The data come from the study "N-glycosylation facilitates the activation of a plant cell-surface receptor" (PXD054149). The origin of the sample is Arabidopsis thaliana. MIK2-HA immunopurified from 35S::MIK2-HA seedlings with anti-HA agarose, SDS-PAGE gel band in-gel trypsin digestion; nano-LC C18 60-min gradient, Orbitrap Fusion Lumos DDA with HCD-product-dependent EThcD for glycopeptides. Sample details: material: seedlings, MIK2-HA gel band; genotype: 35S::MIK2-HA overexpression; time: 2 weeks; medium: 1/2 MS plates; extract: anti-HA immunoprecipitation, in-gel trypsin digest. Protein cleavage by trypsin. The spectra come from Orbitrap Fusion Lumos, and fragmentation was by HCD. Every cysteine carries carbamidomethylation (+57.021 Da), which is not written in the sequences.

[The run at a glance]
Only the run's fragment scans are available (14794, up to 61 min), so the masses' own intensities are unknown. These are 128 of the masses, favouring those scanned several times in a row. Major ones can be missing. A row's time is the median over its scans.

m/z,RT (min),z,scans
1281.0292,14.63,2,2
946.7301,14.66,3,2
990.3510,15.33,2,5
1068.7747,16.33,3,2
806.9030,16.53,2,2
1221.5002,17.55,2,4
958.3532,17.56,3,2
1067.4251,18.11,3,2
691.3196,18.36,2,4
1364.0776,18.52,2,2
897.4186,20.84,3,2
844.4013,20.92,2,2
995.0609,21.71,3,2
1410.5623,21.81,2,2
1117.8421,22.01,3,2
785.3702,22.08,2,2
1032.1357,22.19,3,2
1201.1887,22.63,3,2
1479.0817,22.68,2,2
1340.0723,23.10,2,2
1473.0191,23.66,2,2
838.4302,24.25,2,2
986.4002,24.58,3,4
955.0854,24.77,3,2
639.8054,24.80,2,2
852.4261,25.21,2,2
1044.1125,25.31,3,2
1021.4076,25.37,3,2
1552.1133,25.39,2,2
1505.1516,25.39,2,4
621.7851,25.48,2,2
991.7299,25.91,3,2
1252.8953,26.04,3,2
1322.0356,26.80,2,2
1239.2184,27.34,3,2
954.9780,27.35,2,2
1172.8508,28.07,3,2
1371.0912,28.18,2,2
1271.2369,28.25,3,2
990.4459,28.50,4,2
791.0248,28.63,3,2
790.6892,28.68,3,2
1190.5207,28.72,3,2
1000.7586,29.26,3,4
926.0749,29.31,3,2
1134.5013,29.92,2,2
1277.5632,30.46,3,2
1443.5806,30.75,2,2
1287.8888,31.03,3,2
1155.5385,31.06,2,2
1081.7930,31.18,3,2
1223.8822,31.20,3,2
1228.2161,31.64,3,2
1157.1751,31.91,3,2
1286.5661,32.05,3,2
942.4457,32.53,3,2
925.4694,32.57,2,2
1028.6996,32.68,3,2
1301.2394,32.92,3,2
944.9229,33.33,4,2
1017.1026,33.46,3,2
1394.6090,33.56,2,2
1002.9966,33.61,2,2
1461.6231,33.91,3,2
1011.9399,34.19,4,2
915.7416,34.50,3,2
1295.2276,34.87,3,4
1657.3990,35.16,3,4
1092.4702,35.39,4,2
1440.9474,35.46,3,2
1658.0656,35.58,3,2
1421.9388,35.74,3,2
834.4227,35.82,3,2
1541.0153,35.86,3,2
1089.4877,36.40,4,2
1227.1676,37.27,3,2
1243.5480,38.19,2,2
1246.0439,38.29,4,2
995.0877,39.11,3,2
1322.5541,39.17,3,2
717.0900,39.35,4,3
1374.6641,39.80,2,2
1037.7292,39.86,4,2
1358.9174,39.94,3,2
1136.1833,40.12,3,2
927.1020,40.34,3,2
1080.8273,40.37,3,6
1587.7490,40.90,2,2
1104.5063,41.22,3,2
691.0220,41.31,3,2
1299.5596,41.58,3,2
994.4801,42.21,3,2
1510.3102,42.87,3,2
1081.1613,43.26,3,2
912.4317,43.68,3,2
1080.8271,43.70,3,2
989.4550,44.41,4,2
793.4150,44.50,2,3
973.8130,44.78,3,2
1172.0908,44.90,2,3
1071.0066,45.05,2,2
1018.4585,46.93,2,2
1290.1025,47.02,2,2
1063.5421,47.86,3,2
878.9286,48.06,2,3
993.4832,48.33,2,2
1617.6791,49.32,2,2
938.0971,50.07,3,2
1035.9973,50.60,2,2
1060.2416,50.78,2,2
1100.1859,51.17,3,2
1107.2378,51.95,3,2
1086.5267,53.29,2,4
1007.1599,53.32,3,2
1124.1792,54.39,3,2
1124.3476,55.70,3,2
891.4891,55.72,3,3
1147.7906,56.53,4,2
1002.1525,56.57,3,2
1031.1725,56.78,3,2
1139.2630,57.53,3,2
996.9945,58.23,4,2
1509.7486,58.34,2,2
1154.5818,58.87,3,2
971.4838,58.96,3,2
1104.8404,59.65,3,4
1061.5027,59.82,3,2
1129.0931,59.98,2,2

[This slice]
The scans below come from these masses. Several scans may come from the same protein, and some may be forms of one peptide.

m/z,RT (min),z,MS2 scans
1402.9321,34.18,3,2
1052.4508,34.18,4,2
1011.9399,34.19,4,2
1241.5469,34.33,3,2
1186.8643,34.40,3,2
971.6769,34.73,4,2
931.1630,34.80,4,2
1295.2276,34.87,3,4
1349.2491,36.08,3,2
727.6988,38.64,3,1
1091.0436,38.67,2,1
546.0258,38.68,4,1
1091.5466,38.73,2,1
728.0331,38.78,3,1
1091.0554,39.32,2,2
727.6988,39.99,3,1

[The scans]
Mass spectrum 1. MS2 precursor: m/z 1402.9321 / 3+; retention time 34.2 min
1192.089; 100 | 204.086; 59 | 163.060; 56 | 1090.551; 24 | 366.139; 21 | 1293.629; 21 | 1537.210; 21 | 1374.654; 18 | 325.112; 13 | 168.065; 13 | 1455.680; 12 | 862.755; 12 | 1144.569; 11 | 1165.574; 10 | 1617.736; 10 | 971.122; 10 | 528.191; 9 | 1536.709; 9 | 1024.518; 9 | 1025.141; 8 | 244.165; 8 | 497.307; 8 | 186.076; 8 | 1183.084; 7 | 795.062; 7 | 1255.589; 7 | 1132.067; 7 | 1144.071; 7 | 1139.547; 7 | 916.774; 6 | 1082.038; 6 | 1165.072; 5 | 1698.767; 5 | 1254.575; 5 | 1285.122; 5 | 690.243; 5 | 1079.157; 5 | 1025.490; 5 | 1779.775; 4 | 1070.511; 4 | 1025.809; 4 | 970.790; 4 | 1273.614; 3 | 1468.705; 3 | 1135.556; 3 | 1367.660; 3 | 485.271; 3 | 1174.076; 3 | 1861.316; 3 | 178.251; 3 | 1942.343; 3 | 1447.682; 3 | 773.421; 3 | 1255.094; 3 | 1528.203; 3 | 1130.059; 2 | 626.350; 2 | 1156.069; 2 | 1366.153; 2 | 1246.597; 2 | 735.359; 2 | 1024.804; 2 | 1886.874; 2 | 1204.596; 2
Call: GGKLEN(HexNAc2Hex10)LTLDDNHFEGPVPK, 90%
Annotated peaks:
168.065 → oxonium HexNAc-2H2O
186.076 → oxonium HexNAc-H2O
204.086 → oxonium HexNAc
244.165 → y2+
366.139 → oxonium HexHexNAc
485.271 → b5+
497.307 → y5+
528.191 → oxonium Hex2HexNAc
626.350 → y6+
773.421 → y7+
795.062 → Y1+++
862.755 → Y2+++
916.774 → Y3+++
970.790 → Y4+++
971.122 → Y4+++ isotope
1024.518 → y9+
1024.804 → Y5+++
1090.551 → Y0++
1139.547 → y10+
1192.089 → Y1++
1254.575 → y11+
1255.589 → y11+ isotope
1293.629 → Y2++
1367.660 → y12+
1374.654 → Y3++
1455.680 → Y4++
1468.705 → y13+
1536.709 → Y5++
1537.210 → Y5++ isotope

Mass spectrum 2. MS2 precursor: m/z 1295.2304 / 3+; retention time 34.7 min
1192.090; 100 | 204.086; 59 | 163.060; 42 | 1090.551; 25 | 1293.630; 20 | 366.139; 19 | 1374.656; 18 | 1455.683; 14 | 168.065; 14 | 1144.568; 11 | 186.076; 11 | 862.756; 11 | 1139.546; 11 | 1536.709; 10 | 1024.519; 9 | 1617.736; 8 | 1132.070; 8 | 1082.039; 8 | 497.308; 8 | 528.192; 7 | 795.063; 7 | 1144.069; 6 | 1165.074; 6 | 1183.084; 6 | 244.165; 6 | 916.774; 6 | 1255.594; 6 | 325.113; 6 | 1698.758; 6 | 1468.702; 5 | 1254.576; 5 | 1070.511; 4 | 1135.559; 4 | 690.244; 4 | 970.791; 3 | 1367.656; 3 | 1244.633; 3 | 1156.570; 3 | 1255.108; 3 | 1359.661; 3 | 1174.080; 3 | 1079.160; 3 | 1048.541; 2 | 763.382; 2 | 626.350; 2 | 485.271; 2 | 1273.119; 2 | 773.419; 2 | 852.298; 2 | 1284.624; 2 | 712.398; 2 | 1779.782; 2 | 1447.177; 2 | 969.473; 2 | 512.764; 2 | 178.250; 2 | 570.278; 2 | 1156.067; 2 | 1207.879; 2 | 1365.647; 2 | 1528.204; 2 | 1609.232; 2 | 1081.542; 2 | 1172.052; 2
Call: GGKLEN(HexNAc2Hex8)LTLDDNHFEGPVPK selected as M+1, 90%
Annotated peaks:
168.065 → oxonium HexNAc-2H2O
186.076 → oxonium HexNAc-H2O
204.086 → oxonium HexNAc
244.165 → y2+
366.139 → oxonium HexHexNAc
485.271 → b5+
497.308 → y5+
512.764 → y9++
528.192 → oxonium Hex2HexNAc
570.278 → y10++
626.350 → y6+
712.398 → b7+
773.419 → y7+
795.063 → Y1+++
862.756 → Y2+++
916.774 → Y3+++
970.791 → Y4+++
1024.519 → y9+
1090.551 → Y0++
1139.546 → y10+
1192.090 → Y1++
1254.576 → y11+
1293.630 → Y2++
1367.656 → y12+
1374.656 → Y3++
1455.683 → Y4++
1468.702 → y13+
1536.709 → Y5++

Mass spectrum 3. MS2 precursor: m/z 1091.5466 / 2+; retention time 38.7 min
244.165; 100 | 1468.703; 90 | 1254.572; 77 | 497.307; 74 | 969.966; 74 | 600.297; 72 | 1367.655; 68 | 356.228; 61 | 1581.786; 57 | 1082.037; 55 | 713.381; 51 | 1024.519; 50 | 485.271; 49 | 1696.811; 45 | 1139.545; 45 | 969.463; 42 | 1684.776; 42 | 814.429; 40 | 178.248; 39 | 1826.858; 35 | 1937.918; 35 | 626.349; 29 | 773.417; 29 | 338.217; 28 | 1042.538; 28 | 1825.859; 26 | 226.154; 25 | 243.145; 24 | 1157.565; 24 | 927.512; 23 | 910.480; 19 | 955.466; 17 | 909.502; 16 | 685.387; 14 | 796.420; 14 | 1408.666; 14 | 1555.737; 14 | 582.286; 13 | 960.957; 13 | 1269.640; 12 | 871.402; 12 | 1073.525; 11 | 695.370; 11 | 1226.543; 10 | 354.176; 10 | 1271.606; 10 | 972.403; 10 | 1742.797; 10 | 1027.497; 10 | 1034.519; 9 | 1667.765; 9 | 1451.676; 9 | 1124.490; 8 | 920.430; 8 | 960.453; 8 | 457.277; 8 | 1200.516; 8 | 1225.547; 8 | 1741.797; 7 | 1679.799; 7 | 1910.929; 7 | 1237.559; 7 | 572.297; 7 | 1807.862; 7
Call: GGKLEN(deam)LTLDDNHFEGPVPK selected as M+1, 90%
Annotated peaks:
226.154 → y2-H2O+
243.145 → b3+
244.165 → y2+
338.217 → b4-H2O+
356.228 → b4+
457.277 → a5+
485.271 → b5+
497.307 → y5+
582.286 → b6-H2O+
600.297 → b6+
626.349 → y6+
685.387 → a7+
695.370 → b7-H2O+
713.381 → b7+
773.417 → y7+
796.420 → b8-H2O+
814.429 → b8+
871.402 → b16++
909.502 → b9-H2O+
910.480 → y8+
927.512 → b9+
960.453 → b18-H2O++
960.957 → b18-NH3++
969.463 → b18++
969.966 → y17++
1024.519 → y9+
1042.538 → b10+
1082.037 → precursor-H2O++
1139.545 → y10+
1157.565 → b11+
1254.572 → y11+
1271.606 → b12+
1367.655 → y12+
1408.666 → b13+
1451.676 → y13-NH3+
1468.703 → y13+
1555.737 → b14+
1581.786 → y14+
1679.799 → y15-NH3+
1684.776 → b15+
1696.811 → y15+
1741.797 → b16+
1742.797 → b16+ isotope
1825.859 → y16+
1826.858 → y16+ isotope
1937.918 → b18+

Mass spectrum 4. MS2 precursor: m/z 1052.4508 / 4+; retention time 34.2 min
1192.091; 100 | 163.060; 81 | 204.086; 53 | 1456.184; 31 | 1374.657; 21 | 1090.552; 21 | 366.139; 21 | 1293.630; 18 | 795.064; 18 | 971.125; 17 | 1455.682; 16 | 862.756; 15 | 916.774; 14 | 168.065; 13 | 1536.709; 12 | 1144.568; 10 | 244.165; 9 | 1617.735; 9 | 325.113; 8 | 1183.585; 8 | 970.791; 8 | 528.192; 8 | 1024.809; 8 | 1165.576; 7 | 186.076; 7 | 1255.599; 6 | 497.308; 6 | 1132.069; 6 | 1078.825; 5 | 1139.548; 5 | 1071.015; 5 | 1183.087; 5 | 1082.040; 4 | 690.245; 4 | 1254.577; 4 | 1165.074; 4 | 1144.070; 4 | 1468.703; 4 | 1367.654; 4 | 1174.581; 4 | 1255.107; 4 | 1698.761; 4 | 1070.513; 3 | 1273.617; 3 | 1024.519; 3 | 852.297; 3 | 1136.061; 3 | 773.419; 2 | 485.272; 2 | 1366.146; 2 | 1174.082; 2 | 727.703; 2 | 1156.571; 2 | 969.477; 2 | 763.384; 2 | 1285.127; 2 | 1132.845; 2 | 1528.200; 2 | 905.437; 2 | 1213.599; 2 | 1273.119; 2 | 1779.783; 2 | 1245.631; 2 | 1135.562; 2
Call: GGKLEN(HexNAc2Hex10)LTLDDNHFEGPVPK, 90%
Annotated peaks:
168.065 → oxonium HexNAc-2H2O
186.076 → oxonium HexNAc-H2O
204.086 → oxonium HexNAc
244.165 → y2+
366.139 → oxonium HexHexNAc
485.272 → b5+
497.308 → y5+
528.192 → oxonium Hex2HexNAc
773.419 → y7+
795.064 → Y1+++
862.756 → Y2+++
916.774 → Y3+++
969.477 → y17++
970.791 → Y4+++
971.125 → Y4+++ isotope
1024.519 → y9+
1024.809 → Y5+++
1090.552 → Y0++
1139.548 → y10+
1192.091 → Y1++
1254.577 → y11+
1293.630 → Y2++
1367.654 → y12+
1374.657 → Y3++
1455.682 → Y4++
1456.184 → Y4++ isotope
1468.703 → y13+
1536.709 → Y5++

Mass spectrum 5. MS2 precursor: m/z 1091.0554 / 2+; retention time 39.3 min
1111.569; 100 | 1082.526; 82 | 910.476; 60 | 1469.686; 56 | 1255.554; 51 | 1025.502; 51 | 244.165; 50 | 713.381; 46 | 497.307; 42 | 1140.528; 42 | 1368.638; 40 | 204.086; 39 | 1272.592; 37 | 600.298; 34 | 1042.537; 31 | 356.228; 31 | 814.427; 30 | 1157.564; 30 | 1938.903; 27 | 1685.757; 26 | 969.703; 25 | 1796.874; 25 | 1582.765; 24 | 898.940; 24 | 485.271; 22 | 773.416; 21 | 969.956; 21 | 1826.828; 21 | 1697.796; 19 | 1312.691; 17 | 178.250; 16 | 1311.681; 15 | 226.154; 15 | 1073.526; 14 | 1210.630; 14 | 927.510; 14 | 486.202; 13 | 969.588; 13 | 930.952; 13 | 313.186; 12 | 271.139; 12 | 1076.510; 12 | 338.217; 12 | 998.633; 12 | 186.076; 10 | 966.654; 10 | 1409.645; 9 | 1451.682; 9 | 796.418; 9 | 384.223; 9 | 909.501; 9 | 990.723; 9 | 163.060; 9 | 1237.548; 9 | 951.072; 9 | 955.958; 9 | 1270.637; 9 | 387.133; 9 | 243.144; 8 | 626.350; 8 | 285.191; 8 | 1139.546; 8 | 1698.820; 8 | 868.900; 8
Call: GGKLEN(deam)LTLDDNHFEGPVPK, 60%; alternatively GGKLENLTLDDN(deam)HFEGPVPK, 30%
Annotated peaks (top candidate):
226.154 → y2-H2O+
243.144 → b3+
244.165 → y2+
338.217 → b4-H2O+
356.228 → b4+
485.271 → b5+
497.307 → y5+
600.298 → b6+
626.350 → y6+
713.381 → b7+
773.416 → y7+
796.418 → b8-H2O+
814.427 → b8+
909.501 → b9-H2O+
910.476 → y8+
927.510 → b9+
1025.502 → b10-NH3+
1042.537 → b10+
1082.526 → precursor-NH3++
1139.546 → y10+
1140.528 → b11-NH3+
1157.564 → b11+
1237.548 → y11-NH3+
1451.682 → y13-NH3+

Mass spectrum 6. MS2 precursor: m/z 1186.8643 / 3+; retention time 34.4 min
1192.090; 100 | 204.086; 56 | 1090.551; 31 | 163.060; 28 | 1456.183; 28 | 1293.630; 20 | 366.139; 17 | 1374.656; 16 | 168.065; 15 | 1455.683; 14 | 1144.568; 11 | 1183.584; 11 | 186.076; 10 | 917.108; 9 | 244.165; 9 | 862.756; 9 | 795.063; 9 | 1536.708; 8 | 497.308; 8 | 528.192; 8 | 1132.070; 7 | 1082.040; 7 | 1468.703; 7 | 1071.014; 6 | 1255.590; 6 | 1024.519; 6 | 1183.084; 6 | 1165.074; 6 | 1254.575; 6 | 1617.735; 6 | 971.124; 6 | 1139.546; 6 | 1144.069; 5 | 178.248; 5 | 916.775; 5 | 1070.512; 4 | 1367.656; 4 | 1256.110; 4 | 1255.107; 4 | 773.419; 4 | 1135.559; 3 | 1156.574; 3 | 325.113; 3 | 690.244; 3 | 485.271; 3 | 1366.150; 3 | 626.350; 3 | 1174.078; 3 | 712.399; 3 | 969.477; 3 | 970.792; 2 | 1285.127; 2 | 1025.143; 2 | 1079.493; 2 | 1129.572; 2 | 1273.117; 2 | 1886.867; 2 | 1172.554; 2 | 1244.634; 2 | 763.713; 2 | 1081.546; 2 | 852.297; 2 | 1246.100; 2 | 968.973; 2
Call: GGKLEN(HexNAc2Hex6)LTLDDNHFEGPVPK, 90%
Annotated peaks:
168.065 → oxonium HexNAc-2H2O
186.076 → oxonium HexNAc-H2O
204.086 → oxonium HexNAc
244.165 → y2+
366.139 → oxonium HexHexNAc
485.271 → b5+
497.308 → y5+
528.192 → oxonium Hex2HexNAc
626.350 → y6+
712.399 → b7+
773.419 → y7+
795.063 → Y1+++
862.756 → Y2+++
916.775 → Y3+++
917.108 → Y3+++ isotope
968.973 → b18++
969.477 → y17++
970.792 → Y4+++
971.124 → Y4+++ isotope
1024.519 → y9+
1090.551 → Y0++
1139.546 → y10+
1156.574 → b11+
1192.090 → Y1++
1254.575 → y11+
1293.630 → Y2++
1367.656 → y12+
1374.656 → Y3++
1455.683 → Y4++
1456.183 → Y4++ isotope
1468.703 → y13+
1536.708 → Y5++

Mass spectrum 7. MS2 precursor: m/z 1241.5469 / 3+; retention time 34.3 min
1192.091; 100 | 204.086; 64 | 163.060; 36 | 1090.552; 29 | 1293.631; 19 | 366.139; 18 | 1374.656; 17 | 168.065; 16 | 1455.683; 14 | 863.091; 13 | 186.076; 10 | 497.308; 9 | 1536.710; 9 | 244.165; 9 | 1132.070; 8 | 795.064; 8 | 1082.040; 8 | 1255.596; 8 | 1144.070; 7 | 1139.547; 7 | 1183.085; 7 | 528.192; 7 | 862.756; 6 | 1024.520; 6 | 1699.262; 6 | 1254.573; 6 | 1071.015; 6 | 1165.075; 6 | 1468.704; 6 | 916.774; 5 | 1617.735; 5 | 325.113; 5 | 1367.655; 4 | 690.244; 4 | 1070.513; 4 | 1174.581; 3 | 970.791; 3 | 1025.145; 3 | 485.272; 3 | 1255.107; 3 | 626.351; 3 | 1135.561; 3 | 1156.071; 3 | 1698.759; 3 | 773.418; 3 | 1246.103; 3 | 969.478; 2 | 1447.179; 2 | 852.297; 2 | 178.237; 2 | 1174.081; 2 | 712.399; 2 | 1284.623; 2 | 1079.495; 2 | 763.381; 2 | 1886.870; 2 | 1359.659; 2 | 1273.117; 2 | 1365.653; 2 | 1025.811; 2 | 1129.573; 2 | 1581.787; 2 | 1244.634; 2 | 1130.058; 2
Call: GGKLEN(HexNAc2Hex7)LTLDDNHFEGPVPK selected as M+2, 90%
Annotated peaks:
168.065 → oxonium HexNAc-2H2O
186.076 → oxonium HexNAc-H2O
204.086 → oxonium HexNAc
244.165 → y2+
366.139 → oxonium HexHexNAc
485.272 → b5+
497.308 → y5+
528.192 → oxonium Hex2HexNAc
626.351 → y6+
712.399 → b7+
773.418 → y7+
795.064 → Y1+++
862.756 → Y2+++
863.091 → Y2+++ isotope
916.774 → Y3+++
969.478 → y17++
970.791 → Y4+++
1024.520 → y9+
1090.552 → Y0++
1139.547 → y10+
1192.091 → Y1++
1254.573 → y11+
1293.631 → Y2++
1367.655 → y12+
1374.656 → Y3++
1455.683 → Y4++
1468.704 → y13+
1536.710 → Y5++
1581.787 → y14+

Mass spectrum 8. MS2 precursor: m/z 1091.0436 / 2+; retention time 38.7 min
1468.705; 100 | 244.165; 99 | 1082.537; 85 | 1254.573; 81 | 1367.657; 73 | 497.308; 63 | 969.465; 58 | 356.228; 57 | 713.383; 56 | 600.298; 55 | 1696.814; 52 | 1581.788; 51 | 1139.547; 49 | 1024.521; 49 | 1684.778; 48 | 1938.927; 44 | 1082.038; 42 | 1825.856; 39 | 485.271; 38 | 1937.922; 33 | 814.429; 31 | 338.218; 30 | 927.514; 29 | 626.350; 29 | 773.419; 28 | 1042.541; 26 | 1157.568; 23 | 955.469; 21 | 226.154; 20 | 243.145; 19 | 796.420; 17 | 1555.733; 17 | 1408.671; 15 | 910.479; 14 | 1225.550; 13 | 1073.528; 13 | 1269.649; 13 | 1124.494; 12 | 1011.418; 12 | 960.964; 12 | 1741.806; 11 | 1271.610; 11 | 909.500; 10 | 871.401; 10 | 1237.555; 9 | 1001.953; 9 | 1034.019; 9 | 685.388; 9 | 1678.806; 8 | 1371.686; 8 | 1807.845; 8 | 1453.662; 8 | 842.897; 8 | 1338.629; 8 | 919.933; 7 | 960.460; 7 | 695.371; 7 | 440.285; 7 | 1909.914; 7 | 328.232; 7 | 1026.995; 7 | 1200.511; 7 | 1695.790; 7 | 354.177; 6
Call: GGKLEN(deam)LTLDDNHFEGPVPK, 99%
Annotated peaks:
226.154 → y2-H2O+
243.145 → b3+
244.165 → y2+
328.232 → a4+
338.218 → b4-H2O+
356.228 → b4+
440.285 → y4+
485.271 → b5+
497.308 → y5+
600.298 → b6+
626.350 → y6+
685.388 → a7+
695.371 → b7-H2O+
713.383 → b7+
773.419 → y7+
796.420 → b8-H2O+
814.429 → b8+
842.897 → b15++
871.401 → b16++
909.500 → b9-H2O+
910.479 → y8+
919.933 → b17++
927.514 → b9+
960.460 → b18-H2O++
960.964 → b18-H2O++ isotope
969.465 → b18++
1024.521 → y9+
1034.019 → y18++
1042.541 → b10+
1082.038 → precursor-H2O++
1082.537 → precursor-NH3++
1139.547 → y10+
1157.568 → b11+
1237.555 → y11-NH3+
1254.573 → y11+
1271.610 → b12+
1367.657 → y12+
1408.671 → b13+
1468.705 → y13+
1555.733 → b14+
1581.788 → y14+
1678.806 → y15-H2O+
1684.778 → b15+
1696.814 → y15+
1741.806 → b16+
1807.845 → y16-H2O+
1825.856 → y16+
1937.922 → b18+
1938.927 → y17+

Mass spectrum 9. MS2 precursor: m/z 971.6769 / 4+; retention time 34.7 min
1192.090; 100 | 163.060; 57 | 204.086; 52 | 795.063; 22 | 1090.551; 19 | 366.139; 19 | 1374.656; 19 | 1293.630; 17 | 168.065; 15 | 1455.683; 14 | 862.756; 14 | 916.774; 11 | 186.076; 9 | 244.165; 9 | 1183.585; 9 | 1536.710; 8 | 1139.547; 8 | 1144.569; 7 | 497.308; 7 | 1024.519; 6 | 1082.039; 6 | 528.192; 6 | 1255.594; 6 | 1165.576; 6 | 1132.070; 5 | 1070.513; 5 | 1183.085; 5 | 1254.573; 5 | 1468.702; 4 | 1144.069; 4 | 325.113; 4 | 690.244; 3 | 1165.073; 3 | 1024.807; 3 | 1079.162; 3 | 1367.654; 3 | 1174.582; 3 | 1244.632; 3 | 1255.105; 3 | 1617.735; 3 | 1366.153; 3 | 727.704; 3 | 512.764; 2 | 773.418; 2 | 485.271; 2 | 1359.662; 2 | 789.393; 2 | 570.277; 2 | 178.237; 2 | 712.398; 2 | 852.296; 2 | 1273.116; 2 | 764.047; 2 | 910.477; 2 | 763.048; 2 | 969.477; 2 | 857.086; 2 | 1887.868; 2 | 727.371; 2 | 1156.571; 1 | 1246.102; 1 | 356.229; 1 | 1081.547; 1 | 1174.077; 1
Call: GGKLEN(HexNAc2Hex8)LTLDDNHFEGPVPK selected as M+1, 90%
Annotated peaks:
168.065 → oxonium HexNAc-2H2O
186.076 → oxonium HexNAc-H2O
204.086 → oxonium HexNAc
244.165 → y2+
356.229 → b4+
366.139 → oxonium HexHexNAc
485.271 → b5+
497.308 → y5+
512.764 → y9++
528.192 → oxonium Hex2HexNAc
570.277 → y10++
712.398 → b7+
727.371 → Y0+++
727.704 → Y0+++ isotope
773.418 → y7+
795.063 → Y1+++
862.756 → Y2+++
910.477 → y8+
916.774 → Y3+++
969.477 → y17++
1024.519 → y9+
1024.807 → Y5+++
1090.551 → Y0++
1139.547 → y10+
1192.090 → Y1++
1254.573 → y11+
1293.630 → Y2++
1367.654 → y12+
1374.656 → Y3++
1455.683 → Y4++
1468.702 → y13+
1536.710 → Y5++

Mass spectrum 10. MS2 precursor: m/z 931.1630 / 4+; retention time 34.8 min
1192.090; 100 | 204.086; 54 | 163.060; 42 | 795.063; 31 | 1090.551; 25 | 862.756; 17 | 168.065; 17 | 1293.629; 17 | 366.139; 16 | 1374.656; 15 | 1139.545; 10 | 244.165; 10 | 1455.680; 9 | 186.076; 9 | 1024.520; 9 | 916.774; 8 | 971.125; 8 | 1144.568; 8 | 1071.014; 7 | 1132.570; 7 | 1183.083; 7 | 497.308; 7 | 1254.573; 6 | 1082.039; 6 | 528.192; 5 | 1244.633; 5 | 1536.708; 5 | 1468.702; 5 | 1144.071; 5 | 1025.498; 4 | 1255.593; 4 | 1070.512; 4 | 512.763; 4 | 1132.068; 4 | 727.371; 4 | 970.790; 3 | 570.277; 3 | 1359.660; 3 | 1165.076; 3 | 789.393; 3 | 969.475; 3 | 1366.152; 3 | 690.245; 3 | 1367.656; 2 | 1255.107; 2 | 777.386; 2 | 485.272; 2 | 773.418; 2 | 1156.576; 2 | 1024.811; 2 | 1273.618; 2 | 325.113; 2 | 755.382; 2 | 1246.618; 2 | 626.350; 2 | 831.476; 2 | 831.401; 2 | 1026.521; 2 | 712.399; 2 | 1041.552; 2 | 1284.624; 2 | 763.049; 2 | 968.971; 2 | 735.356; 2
Call: GGKLEN(HexNAc2Hex7)LTLDDNHFEGPVPK selected as M+1, 90%
Annotated peaks:
168.065 → oxonium HexNAc-2H2O
186.076 → oxonium HexNAc-H2O
204.086 → oxonium HexNAc
244.165 → y2+
366.139 → oxonium HexHexNAc
485.272 → b5+
497.308 → y5+
512.763 → y9++
528.192 → oxonium Hex2HexNAc
570.277 → y10++
626.350 → y6+
712.399 → b7+
727.371 → Y0+++
773.418 → y7+
795.063 → Y1+++
862.756 → Y2+++
916.774 → Y3+++
968.971 → b18++
969.475 → y17++
970.790 → Y4+++
971.125 → Y4+++ isotope
1024.520 → y9+
1024.811 → Y5+++
1041.552 → b10+
1090.551 → Y0++
1139.545 → y10+
1156.576 → b11+
1192.090 → Y1++
1254.573 → y11+
1293.629 → Y2++
1367.656 → y12+
1374.656 → Y3++
1455.680 → Y4++
1468.702 → y13+
1536.708 → Y5++

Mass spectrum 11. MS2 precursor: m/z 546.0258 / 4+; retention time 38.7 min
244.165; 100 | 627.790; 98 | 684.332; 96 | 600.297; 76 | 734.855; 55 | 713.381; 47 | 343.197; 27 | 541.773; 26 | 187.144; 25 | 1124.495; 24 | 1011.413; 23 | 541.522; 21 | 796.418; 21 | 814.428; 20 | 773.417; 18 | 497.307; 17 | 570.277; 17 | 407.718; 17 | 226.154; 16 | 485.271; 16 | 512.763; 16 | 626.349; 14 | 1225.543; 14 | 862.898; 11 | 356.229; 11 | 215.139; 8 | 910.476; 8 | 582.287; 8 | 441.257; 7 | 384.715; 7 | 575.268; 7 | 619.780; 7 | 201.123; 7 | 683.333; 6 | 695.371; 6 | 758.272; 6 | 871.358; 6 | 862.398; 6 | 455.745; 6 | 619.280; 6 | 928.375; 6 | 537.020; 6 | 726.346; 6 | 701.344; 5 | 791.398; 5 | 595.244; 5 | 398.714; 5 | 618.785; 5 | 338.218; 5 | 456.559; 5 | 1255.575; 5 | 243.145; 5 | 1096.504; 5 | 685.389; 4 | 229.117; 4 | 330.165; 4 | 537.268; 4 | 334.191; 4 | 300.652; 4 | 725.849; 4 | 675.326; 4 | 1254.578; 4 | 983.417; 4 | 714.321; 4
The same neutral mass as scan 8, at another charge and at about the same time. Shared peaks include scan 8's b7+, b8+, y2+, y5+, y6+, y7+, y8+ and y11+.
Call: GGKLEN(deam)LTLDDNHFEGPVPK, 99%
Annotated peaks:
187.144 → internal LT-CO
201.123 → internal N(deam)L-CO
215.139 → internal LT
226.154 → y2-H2O+
229.117 → internal N(deam)L
243.145 → b3+
244.165 → y2+
300.652 → b6++
330.165 → internal N(deam)LT
338.218 → b4-H2O+
356.229 → b4+
398.714 → b8-H2O++
407.718 → b8++
455.745 → y8++
456.559 → y12+++
485.271 → b5+
497.307 → y5+
512.763 → y9++
541.522 → precursor-H2O++++
541.773 → precursor-NH3++++
570.277 → y10++
582.287 → b6-H2O+
600.297 → b6+
618.785 → y11-H2O++
619.280 → y11-NH3++
619.780 → y11-NH3++ isotope
626.349 → y6+
627.790 → y11++
675.326 → y12-H2O++
684.332 → y12++
685.389 → a7+
695.371 → b7-H2O+
713.381 → b7+
725.849 → y13-H2O++
726.346 → y13-NH3++
734.855 → y13++
773.417 → y7+
791.398 → y14++
796.418 → b8-H2O+
814.428 → b8+
862.398 → b16-H2O++
862.898 → b16-H2O++ isotope
910.476 → y8+
1254.578 → y11+
1255.575 → y11+ isotope

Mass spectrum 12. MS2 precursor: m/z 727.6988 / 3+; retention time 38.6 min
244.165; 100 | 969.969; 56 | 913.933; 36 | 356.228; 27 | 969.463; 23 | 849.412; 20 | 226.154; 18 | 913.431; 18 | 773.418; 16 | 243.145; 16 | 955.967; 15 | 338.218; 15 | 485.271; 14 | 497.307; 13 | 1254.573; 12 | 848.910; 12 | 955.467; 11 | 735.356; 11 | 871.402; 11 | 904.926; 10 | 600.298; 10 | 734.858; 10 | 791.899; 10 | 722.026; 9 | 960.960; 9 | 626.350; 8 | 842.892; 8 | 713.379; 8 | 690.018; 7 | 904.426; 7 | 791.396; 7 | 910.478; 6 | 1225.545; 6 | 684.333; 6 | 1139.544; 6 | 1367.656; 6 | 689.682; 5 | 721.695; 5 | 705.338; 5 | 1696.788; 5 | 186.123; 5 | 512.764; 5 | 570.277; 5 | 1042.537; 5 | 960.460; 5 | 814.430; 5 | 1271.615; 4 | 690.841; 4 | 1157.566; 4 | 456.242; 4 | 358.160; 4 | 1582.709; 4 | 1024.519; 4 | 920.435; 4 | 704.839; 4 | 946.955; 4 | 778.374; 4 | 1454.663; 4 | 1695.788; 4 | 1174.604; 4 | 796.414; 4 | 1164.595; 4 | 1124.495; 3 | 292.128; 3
The same neutral mass as scan 11, in a different charge state and at about the same time. Recurring here: scan 11's y7+, y8+, y9++, y10++, y11+, y12++, y13++ and y14++.
Call: GGKLEN(deam)LTLDDNHFEGPVPK, 99%
Annotated peaks:
186.123 → internal GK
226.154 → y2-H2O+
243.145 → b3+
244.165 → y2+
338.218 → b4-H2O+
356.228 → b4+
358.160 → internal LEN(deam)
485.271 → b5+
497.307 → y5+
512.764 → y9++
570.277 → y10++
600.298 → b6+
626.350 → y6+
684.333 → y12++
689.682 → y18+++
690.018 → y18+++ isotope
704.839 → b13++
705.338 → b13++ isotope
713.379 → b7+
721.695 → precursor-H2O+++
722.026 → precursor-NH3+++
734.858 → y13++
735.356 → y13++ isotope
773.418 → y7+
778.374 → b14++
791.396 → y14++
791.899 → y14++ isotope
796.414 → b8-H2O+
814.430 → b8+
842.892 → b15++
848.910 → y15++
849.412 → y15++ isotope
871.402 → b16++
904.426 → y16-H2O++
904.926 → y16-NH3++
910.478 → y8+
913.431 → y16++
913.933 → y16++ isotope
960.460 → b18-H2O++
960.960 → b18-H2O++ isotope
969.463 → b18++
969.969 → y17++
1024.519 → y9+
1042.537 → b10+
1139.544 → y10+
1157.566 → b11+
1254.573 → y11+
1271.615 → b12+
1367.656 → y12+

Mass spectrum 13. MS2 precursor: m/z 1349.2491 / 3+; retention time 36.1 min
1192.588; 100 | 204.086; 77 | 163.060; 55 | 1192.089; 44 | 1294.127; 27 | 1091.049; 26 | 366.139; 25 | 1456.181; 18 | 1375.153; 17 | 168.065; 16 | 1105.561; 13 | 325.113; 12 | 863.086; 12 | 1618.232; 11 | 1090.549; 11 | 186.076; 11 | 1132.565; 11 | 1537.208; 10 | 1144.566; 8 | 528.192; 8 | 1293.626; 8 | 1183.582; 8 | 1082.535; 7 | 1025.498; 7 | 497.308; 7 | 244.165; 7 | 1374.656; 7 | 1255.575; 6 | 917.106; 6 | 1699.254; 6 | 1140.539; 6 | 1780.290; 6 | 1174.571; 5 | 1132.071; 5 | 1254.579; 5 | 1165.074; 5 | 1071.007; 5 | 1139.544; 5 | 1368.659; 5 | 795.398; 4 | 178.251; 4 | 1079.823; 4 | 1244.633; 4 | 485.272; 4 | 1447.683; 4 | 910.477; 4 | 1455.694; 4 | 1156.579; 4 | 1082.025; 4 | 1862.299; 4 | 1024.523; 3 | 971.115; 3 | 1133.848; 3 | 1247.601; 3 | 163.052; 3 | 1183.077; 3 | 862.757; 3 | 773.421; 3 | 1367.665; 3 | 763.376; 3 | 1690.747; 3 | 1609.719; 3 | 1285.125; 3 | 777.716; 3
Call: GGKLEN(HexNAc2Hex9)LTLDDNHFEGPVPK selected as M+1, 90%
Annotated peaks:
168.065 → oxonium HexNAc-2H2O
186.076 → oxonium HexNAc-H2O
204.086 → oxonium HexNAc
244.165 → y2+
366.139 → oxonium HexHexNAc
485.272 → b5+
497.308 → y5+
528.192 → oxonium Hex2HexNAc
773.421 → y7+
862.757 → Y2+++
863.086 → Y2+++ isotope
910.477 → y8+
1024.523 → y9+
1090.549 → Y0++
1091.049 → Y0++ isotope
1139.544 → y10+
1140.539 → y10+ isotope
1156.579 → b11+
1192.089 → Y1++
1192.588 → Y1++ isotope
1254.579 → y11+
1255.575 → y11+ isotope
1293.626 → Y2++
1294.127 → Y2++ isotope
1367.665 → y12+
1368.659 → y12+ isotope
1374.656 → Y3++
1375.153 → Y3++ isotope
1455.694 → Y4++

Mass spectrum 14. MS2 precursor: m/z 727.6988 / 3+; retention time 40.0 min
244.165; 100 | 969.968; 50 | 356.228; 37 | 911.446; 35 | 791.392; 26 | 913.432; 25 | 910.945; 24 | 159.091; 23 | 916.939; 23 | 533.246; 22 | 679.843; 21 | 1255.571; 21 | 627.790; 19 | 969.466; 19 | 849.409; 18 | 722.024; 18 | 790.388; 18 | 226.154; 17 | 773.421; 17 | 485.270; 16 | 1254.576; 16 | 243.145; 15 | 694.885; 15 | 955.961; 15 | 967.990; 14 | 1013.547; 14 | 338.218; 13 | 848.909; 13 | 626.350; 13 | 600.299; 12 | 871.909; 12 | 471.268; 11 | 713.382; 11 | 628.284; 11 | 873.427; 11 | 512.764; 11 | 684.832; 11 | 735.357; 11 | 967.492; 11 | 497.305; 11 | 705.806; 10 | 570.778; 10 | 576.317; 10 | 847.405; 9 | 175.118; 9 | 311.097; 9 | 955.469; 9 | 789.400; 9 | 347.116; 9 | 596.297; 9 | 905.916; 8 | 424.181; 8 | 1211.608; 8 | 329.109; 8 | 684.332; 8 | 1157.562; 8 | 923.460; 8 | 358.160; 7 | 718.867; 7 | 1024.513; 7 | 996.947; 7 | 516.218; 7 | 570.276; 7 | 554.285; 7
Same precursor as scan 12. Recurring here: that scan's y9++, y10++, y11+, y12++, y14++, y15++, y16++ and y17++.
Call: GGKLEN(deam)LTLDDNHFEGPVPK, 99%
Annotated peaks:
226.154 → y2-H2O+
243.145 → b3+
244.165 → y2+
338.218 → b4-H2O+
356.228 → b4+
358.160 → internal LEN(deam)
485.270 → b5+
497.305 → y5+
512.764 → y9++
570.276 → y10++
570.778 → b11-NH3++
600.299 → b6+
626.350 → y6+
627.790 → y11++
684.332 → y12++
684.832 → y12++ isotope
713.382 → b7+
722.024 → precursor-NH3+++
773.421 → y7+
791.392 → y14++
848.909 → y15++
849.409 → y15++ isotope
913.432 → y16++
969.466 → b18++
969.968 → y17++
1024.513 → y9+
1157.562 → b11+
1254.576 → y11+
1255.571 → y11+ isotope

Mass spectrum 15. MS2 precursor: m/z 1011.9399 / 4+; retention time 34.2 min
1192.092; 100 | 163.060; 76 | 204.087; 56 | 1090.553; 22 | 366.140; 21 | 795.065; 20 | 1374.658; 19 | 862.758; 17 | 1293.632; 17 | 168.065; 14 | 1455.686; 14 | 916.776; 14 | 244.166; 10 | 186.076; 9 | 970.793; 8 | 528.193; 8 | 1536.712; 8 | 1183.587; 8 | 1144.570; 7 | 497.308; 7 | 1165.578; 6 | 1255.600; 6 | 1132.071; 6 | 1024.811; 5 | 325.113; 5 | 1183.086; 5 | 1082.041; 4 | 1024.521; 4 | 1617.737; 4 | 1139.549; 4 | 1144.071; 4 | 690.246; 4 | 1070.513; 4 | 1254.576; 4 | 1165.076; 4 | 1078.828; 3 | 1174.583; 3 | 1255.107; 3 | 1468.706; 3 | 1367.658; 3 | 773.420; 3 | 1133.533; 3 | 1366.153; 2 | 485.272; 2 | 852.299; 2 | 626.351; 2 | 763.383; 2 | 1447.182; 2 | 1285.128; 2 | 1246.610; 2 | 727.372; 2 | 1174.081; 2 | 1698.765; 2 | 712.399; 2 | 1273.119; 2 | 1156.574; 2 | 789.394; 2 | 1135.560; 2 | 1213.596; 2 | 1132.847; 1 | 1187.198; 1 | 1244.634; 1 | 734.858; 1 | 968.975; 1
Call: GGKLEN(HexNAc2Hex9)LTLDDNHFEGPVPK, 90%
Annotated peaks:
168.065 → oxonium HexNAc-2H2O
186.076 → oxonium HexNAc-H2O
204.087 → oxonium HexNAc
244.166 → y2+
366.140 → oxonium HexHexNAc
485.272 → b5+
497.308 → y5+
528.193 → oxonium Hex2HexNAc
626.351 → y6+
712.399 → b7+
727.372 → Y0+++
734.858 → y13++
773.420 → y7+
795.065 → Y1+++
862.758 → Y2+++
916.776 → Y3+++
968.975 → b18++
970.793 → Y4+++
1024.521 → y9+
1024.811 → Y5+++
1090.553 → Y0++
1139.549 → y10+
1192.092 → Y1++
1254.576 → y11+
1293.632 → Y2++
1367.658 → y12+
1374.658 → Y3++
1455.686 → Y4++
1468.706 → y13+
1536.712 → Y5++

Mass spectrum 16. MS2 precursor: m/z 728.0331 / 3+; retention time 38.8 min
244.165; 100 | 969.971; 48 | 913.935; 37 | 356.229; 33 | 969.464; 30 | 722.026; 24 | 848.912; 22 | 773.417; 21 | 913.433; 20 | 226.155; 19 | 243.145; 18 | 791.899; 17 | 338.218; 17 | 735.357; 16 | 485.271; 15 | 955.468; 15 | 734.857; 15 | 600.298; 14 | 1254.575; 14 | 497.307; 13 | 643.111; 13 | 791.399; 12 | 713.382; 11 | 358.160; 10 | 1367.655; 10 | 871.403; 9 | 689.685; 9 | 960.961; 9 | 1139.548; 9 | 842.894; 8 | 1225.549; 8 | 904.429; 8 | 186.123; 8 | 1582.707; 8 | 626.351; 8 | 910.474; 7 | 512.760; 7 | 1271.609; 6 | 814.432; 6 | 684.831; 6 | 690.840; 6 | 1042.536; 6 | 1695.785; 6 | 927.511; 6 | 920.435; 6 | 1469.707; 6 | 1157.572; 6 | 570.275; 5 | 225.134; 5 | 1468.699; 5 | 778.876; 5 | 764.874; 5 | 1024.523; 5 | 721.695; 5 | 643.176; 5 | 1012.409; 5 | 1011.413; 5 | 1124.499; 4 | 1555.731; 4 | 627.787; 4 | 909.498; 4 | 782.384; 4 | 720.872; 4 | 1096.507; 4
Call: GGKLEN(deam)LTLDDNHFEGPVPK selected as M+1, 90%
Annotated peaks:
186.123 → internal GK
225.134 → b3-H2O+
226.155 → y2-H2O+
243.145 → b3+
244.165 → y2+
338.218 → b4-H2O+
356.229 → b4+
358.160 → internal LEN(deam)
485.271 → b5+
497.307 → y5+
512.760 → y9++
570.275 → y10++
600.298 → b6+
626.351 → y6+
627.787 → y11++
689.685 → y18+++
713.382 → b7+
721.695 → precursor-H2O+++
722.026 → precursor-NH3+++
734.857 → y13++
735.357 → y13++ isotope
773.417 → y7+
791.399 → y14++
791.899 → y14++ isotope
814.432 → b8+
842.894 → b15++
848.912 → y15++
871.403 → b16++
904.429 → y16-H2O++
909.498 → b9-H2O+
910.474 → y8+
913.433 → y16++
913.935 → y16++ isotope
927.511 → b9+
969.464 → b18++
969.971 → y17++
1024.523 → y9+
1042.536 → b10+
1139.548 → y10+
1157.572 → b11+
1254.575 → y11+
1271.609 → b12+
1367.655 → y12+
1468.699 → y13+
1469.707 → y13+ isotope
1555.731 → b14+

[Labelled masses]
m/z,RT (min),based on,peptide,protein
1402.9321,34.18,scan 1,GGKLEN(HexNAc2Hex10)LTLDDNHFEGPVPK,MIK2
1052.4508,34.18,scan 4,GGKLEN(HexNAc2Hex10)LTLDDNHFEGPVPK,MIK2
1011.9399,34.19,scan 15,GGKLEN(HexNAc2Hex9)LTLDDNHFEGPVPK,MIK2
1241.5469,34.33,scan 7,GGKLEN(HexNAc2Hex7)LTLDDNHFEGPVPK selected as M+2,MIK2
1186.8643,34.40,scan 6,GGKLEN(HexNAc2Hex6)LTLDDNHFEGPVPK,MIK2
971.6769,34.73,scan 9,GGKLEN(HexNAc2Hex8)LTLDDNHFEGPVPK selected as M+1,MIK2
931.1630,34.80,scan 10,GGKLEN(HexNAc2Hex7)LTLDDNHFEGPVPK selected as M+1,MIK2
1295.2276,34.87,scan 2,GGKLEN(HexNAc2Hex8)LTLDDNHFEGPVPK selected as M+1,MIK2
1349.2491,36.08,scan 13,GGKLEN(HexNAc2Hex9)LTLDDNHFEGPVPK selected as M+1,MIK2
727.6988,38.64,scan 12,GGKLEN(deam)LTLDDNHFEGPVPK,MIK2
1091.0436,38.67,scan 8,GGKLEN(deam)LTLDDNHFEGPVPK,MIK2
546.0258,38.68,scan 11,GGKLEN(deam)LTLDDNHFEGPVPK,MIK2
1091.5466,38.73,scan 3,GGKLEN(deam)LTLDDNHFEGPVPK selected as M+1,MIK2
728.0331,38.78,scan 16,GGKLEN(deam)LTLDDNHFEGPVPK selected as M+1,MIK2
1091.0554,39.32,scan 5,GGKLEN(deam)LTLDDNHFEGPVPK (uncertain),MIK2
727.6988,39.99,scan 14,GGKLEN(deam)LTLDDNHFEGPVPK,MIK2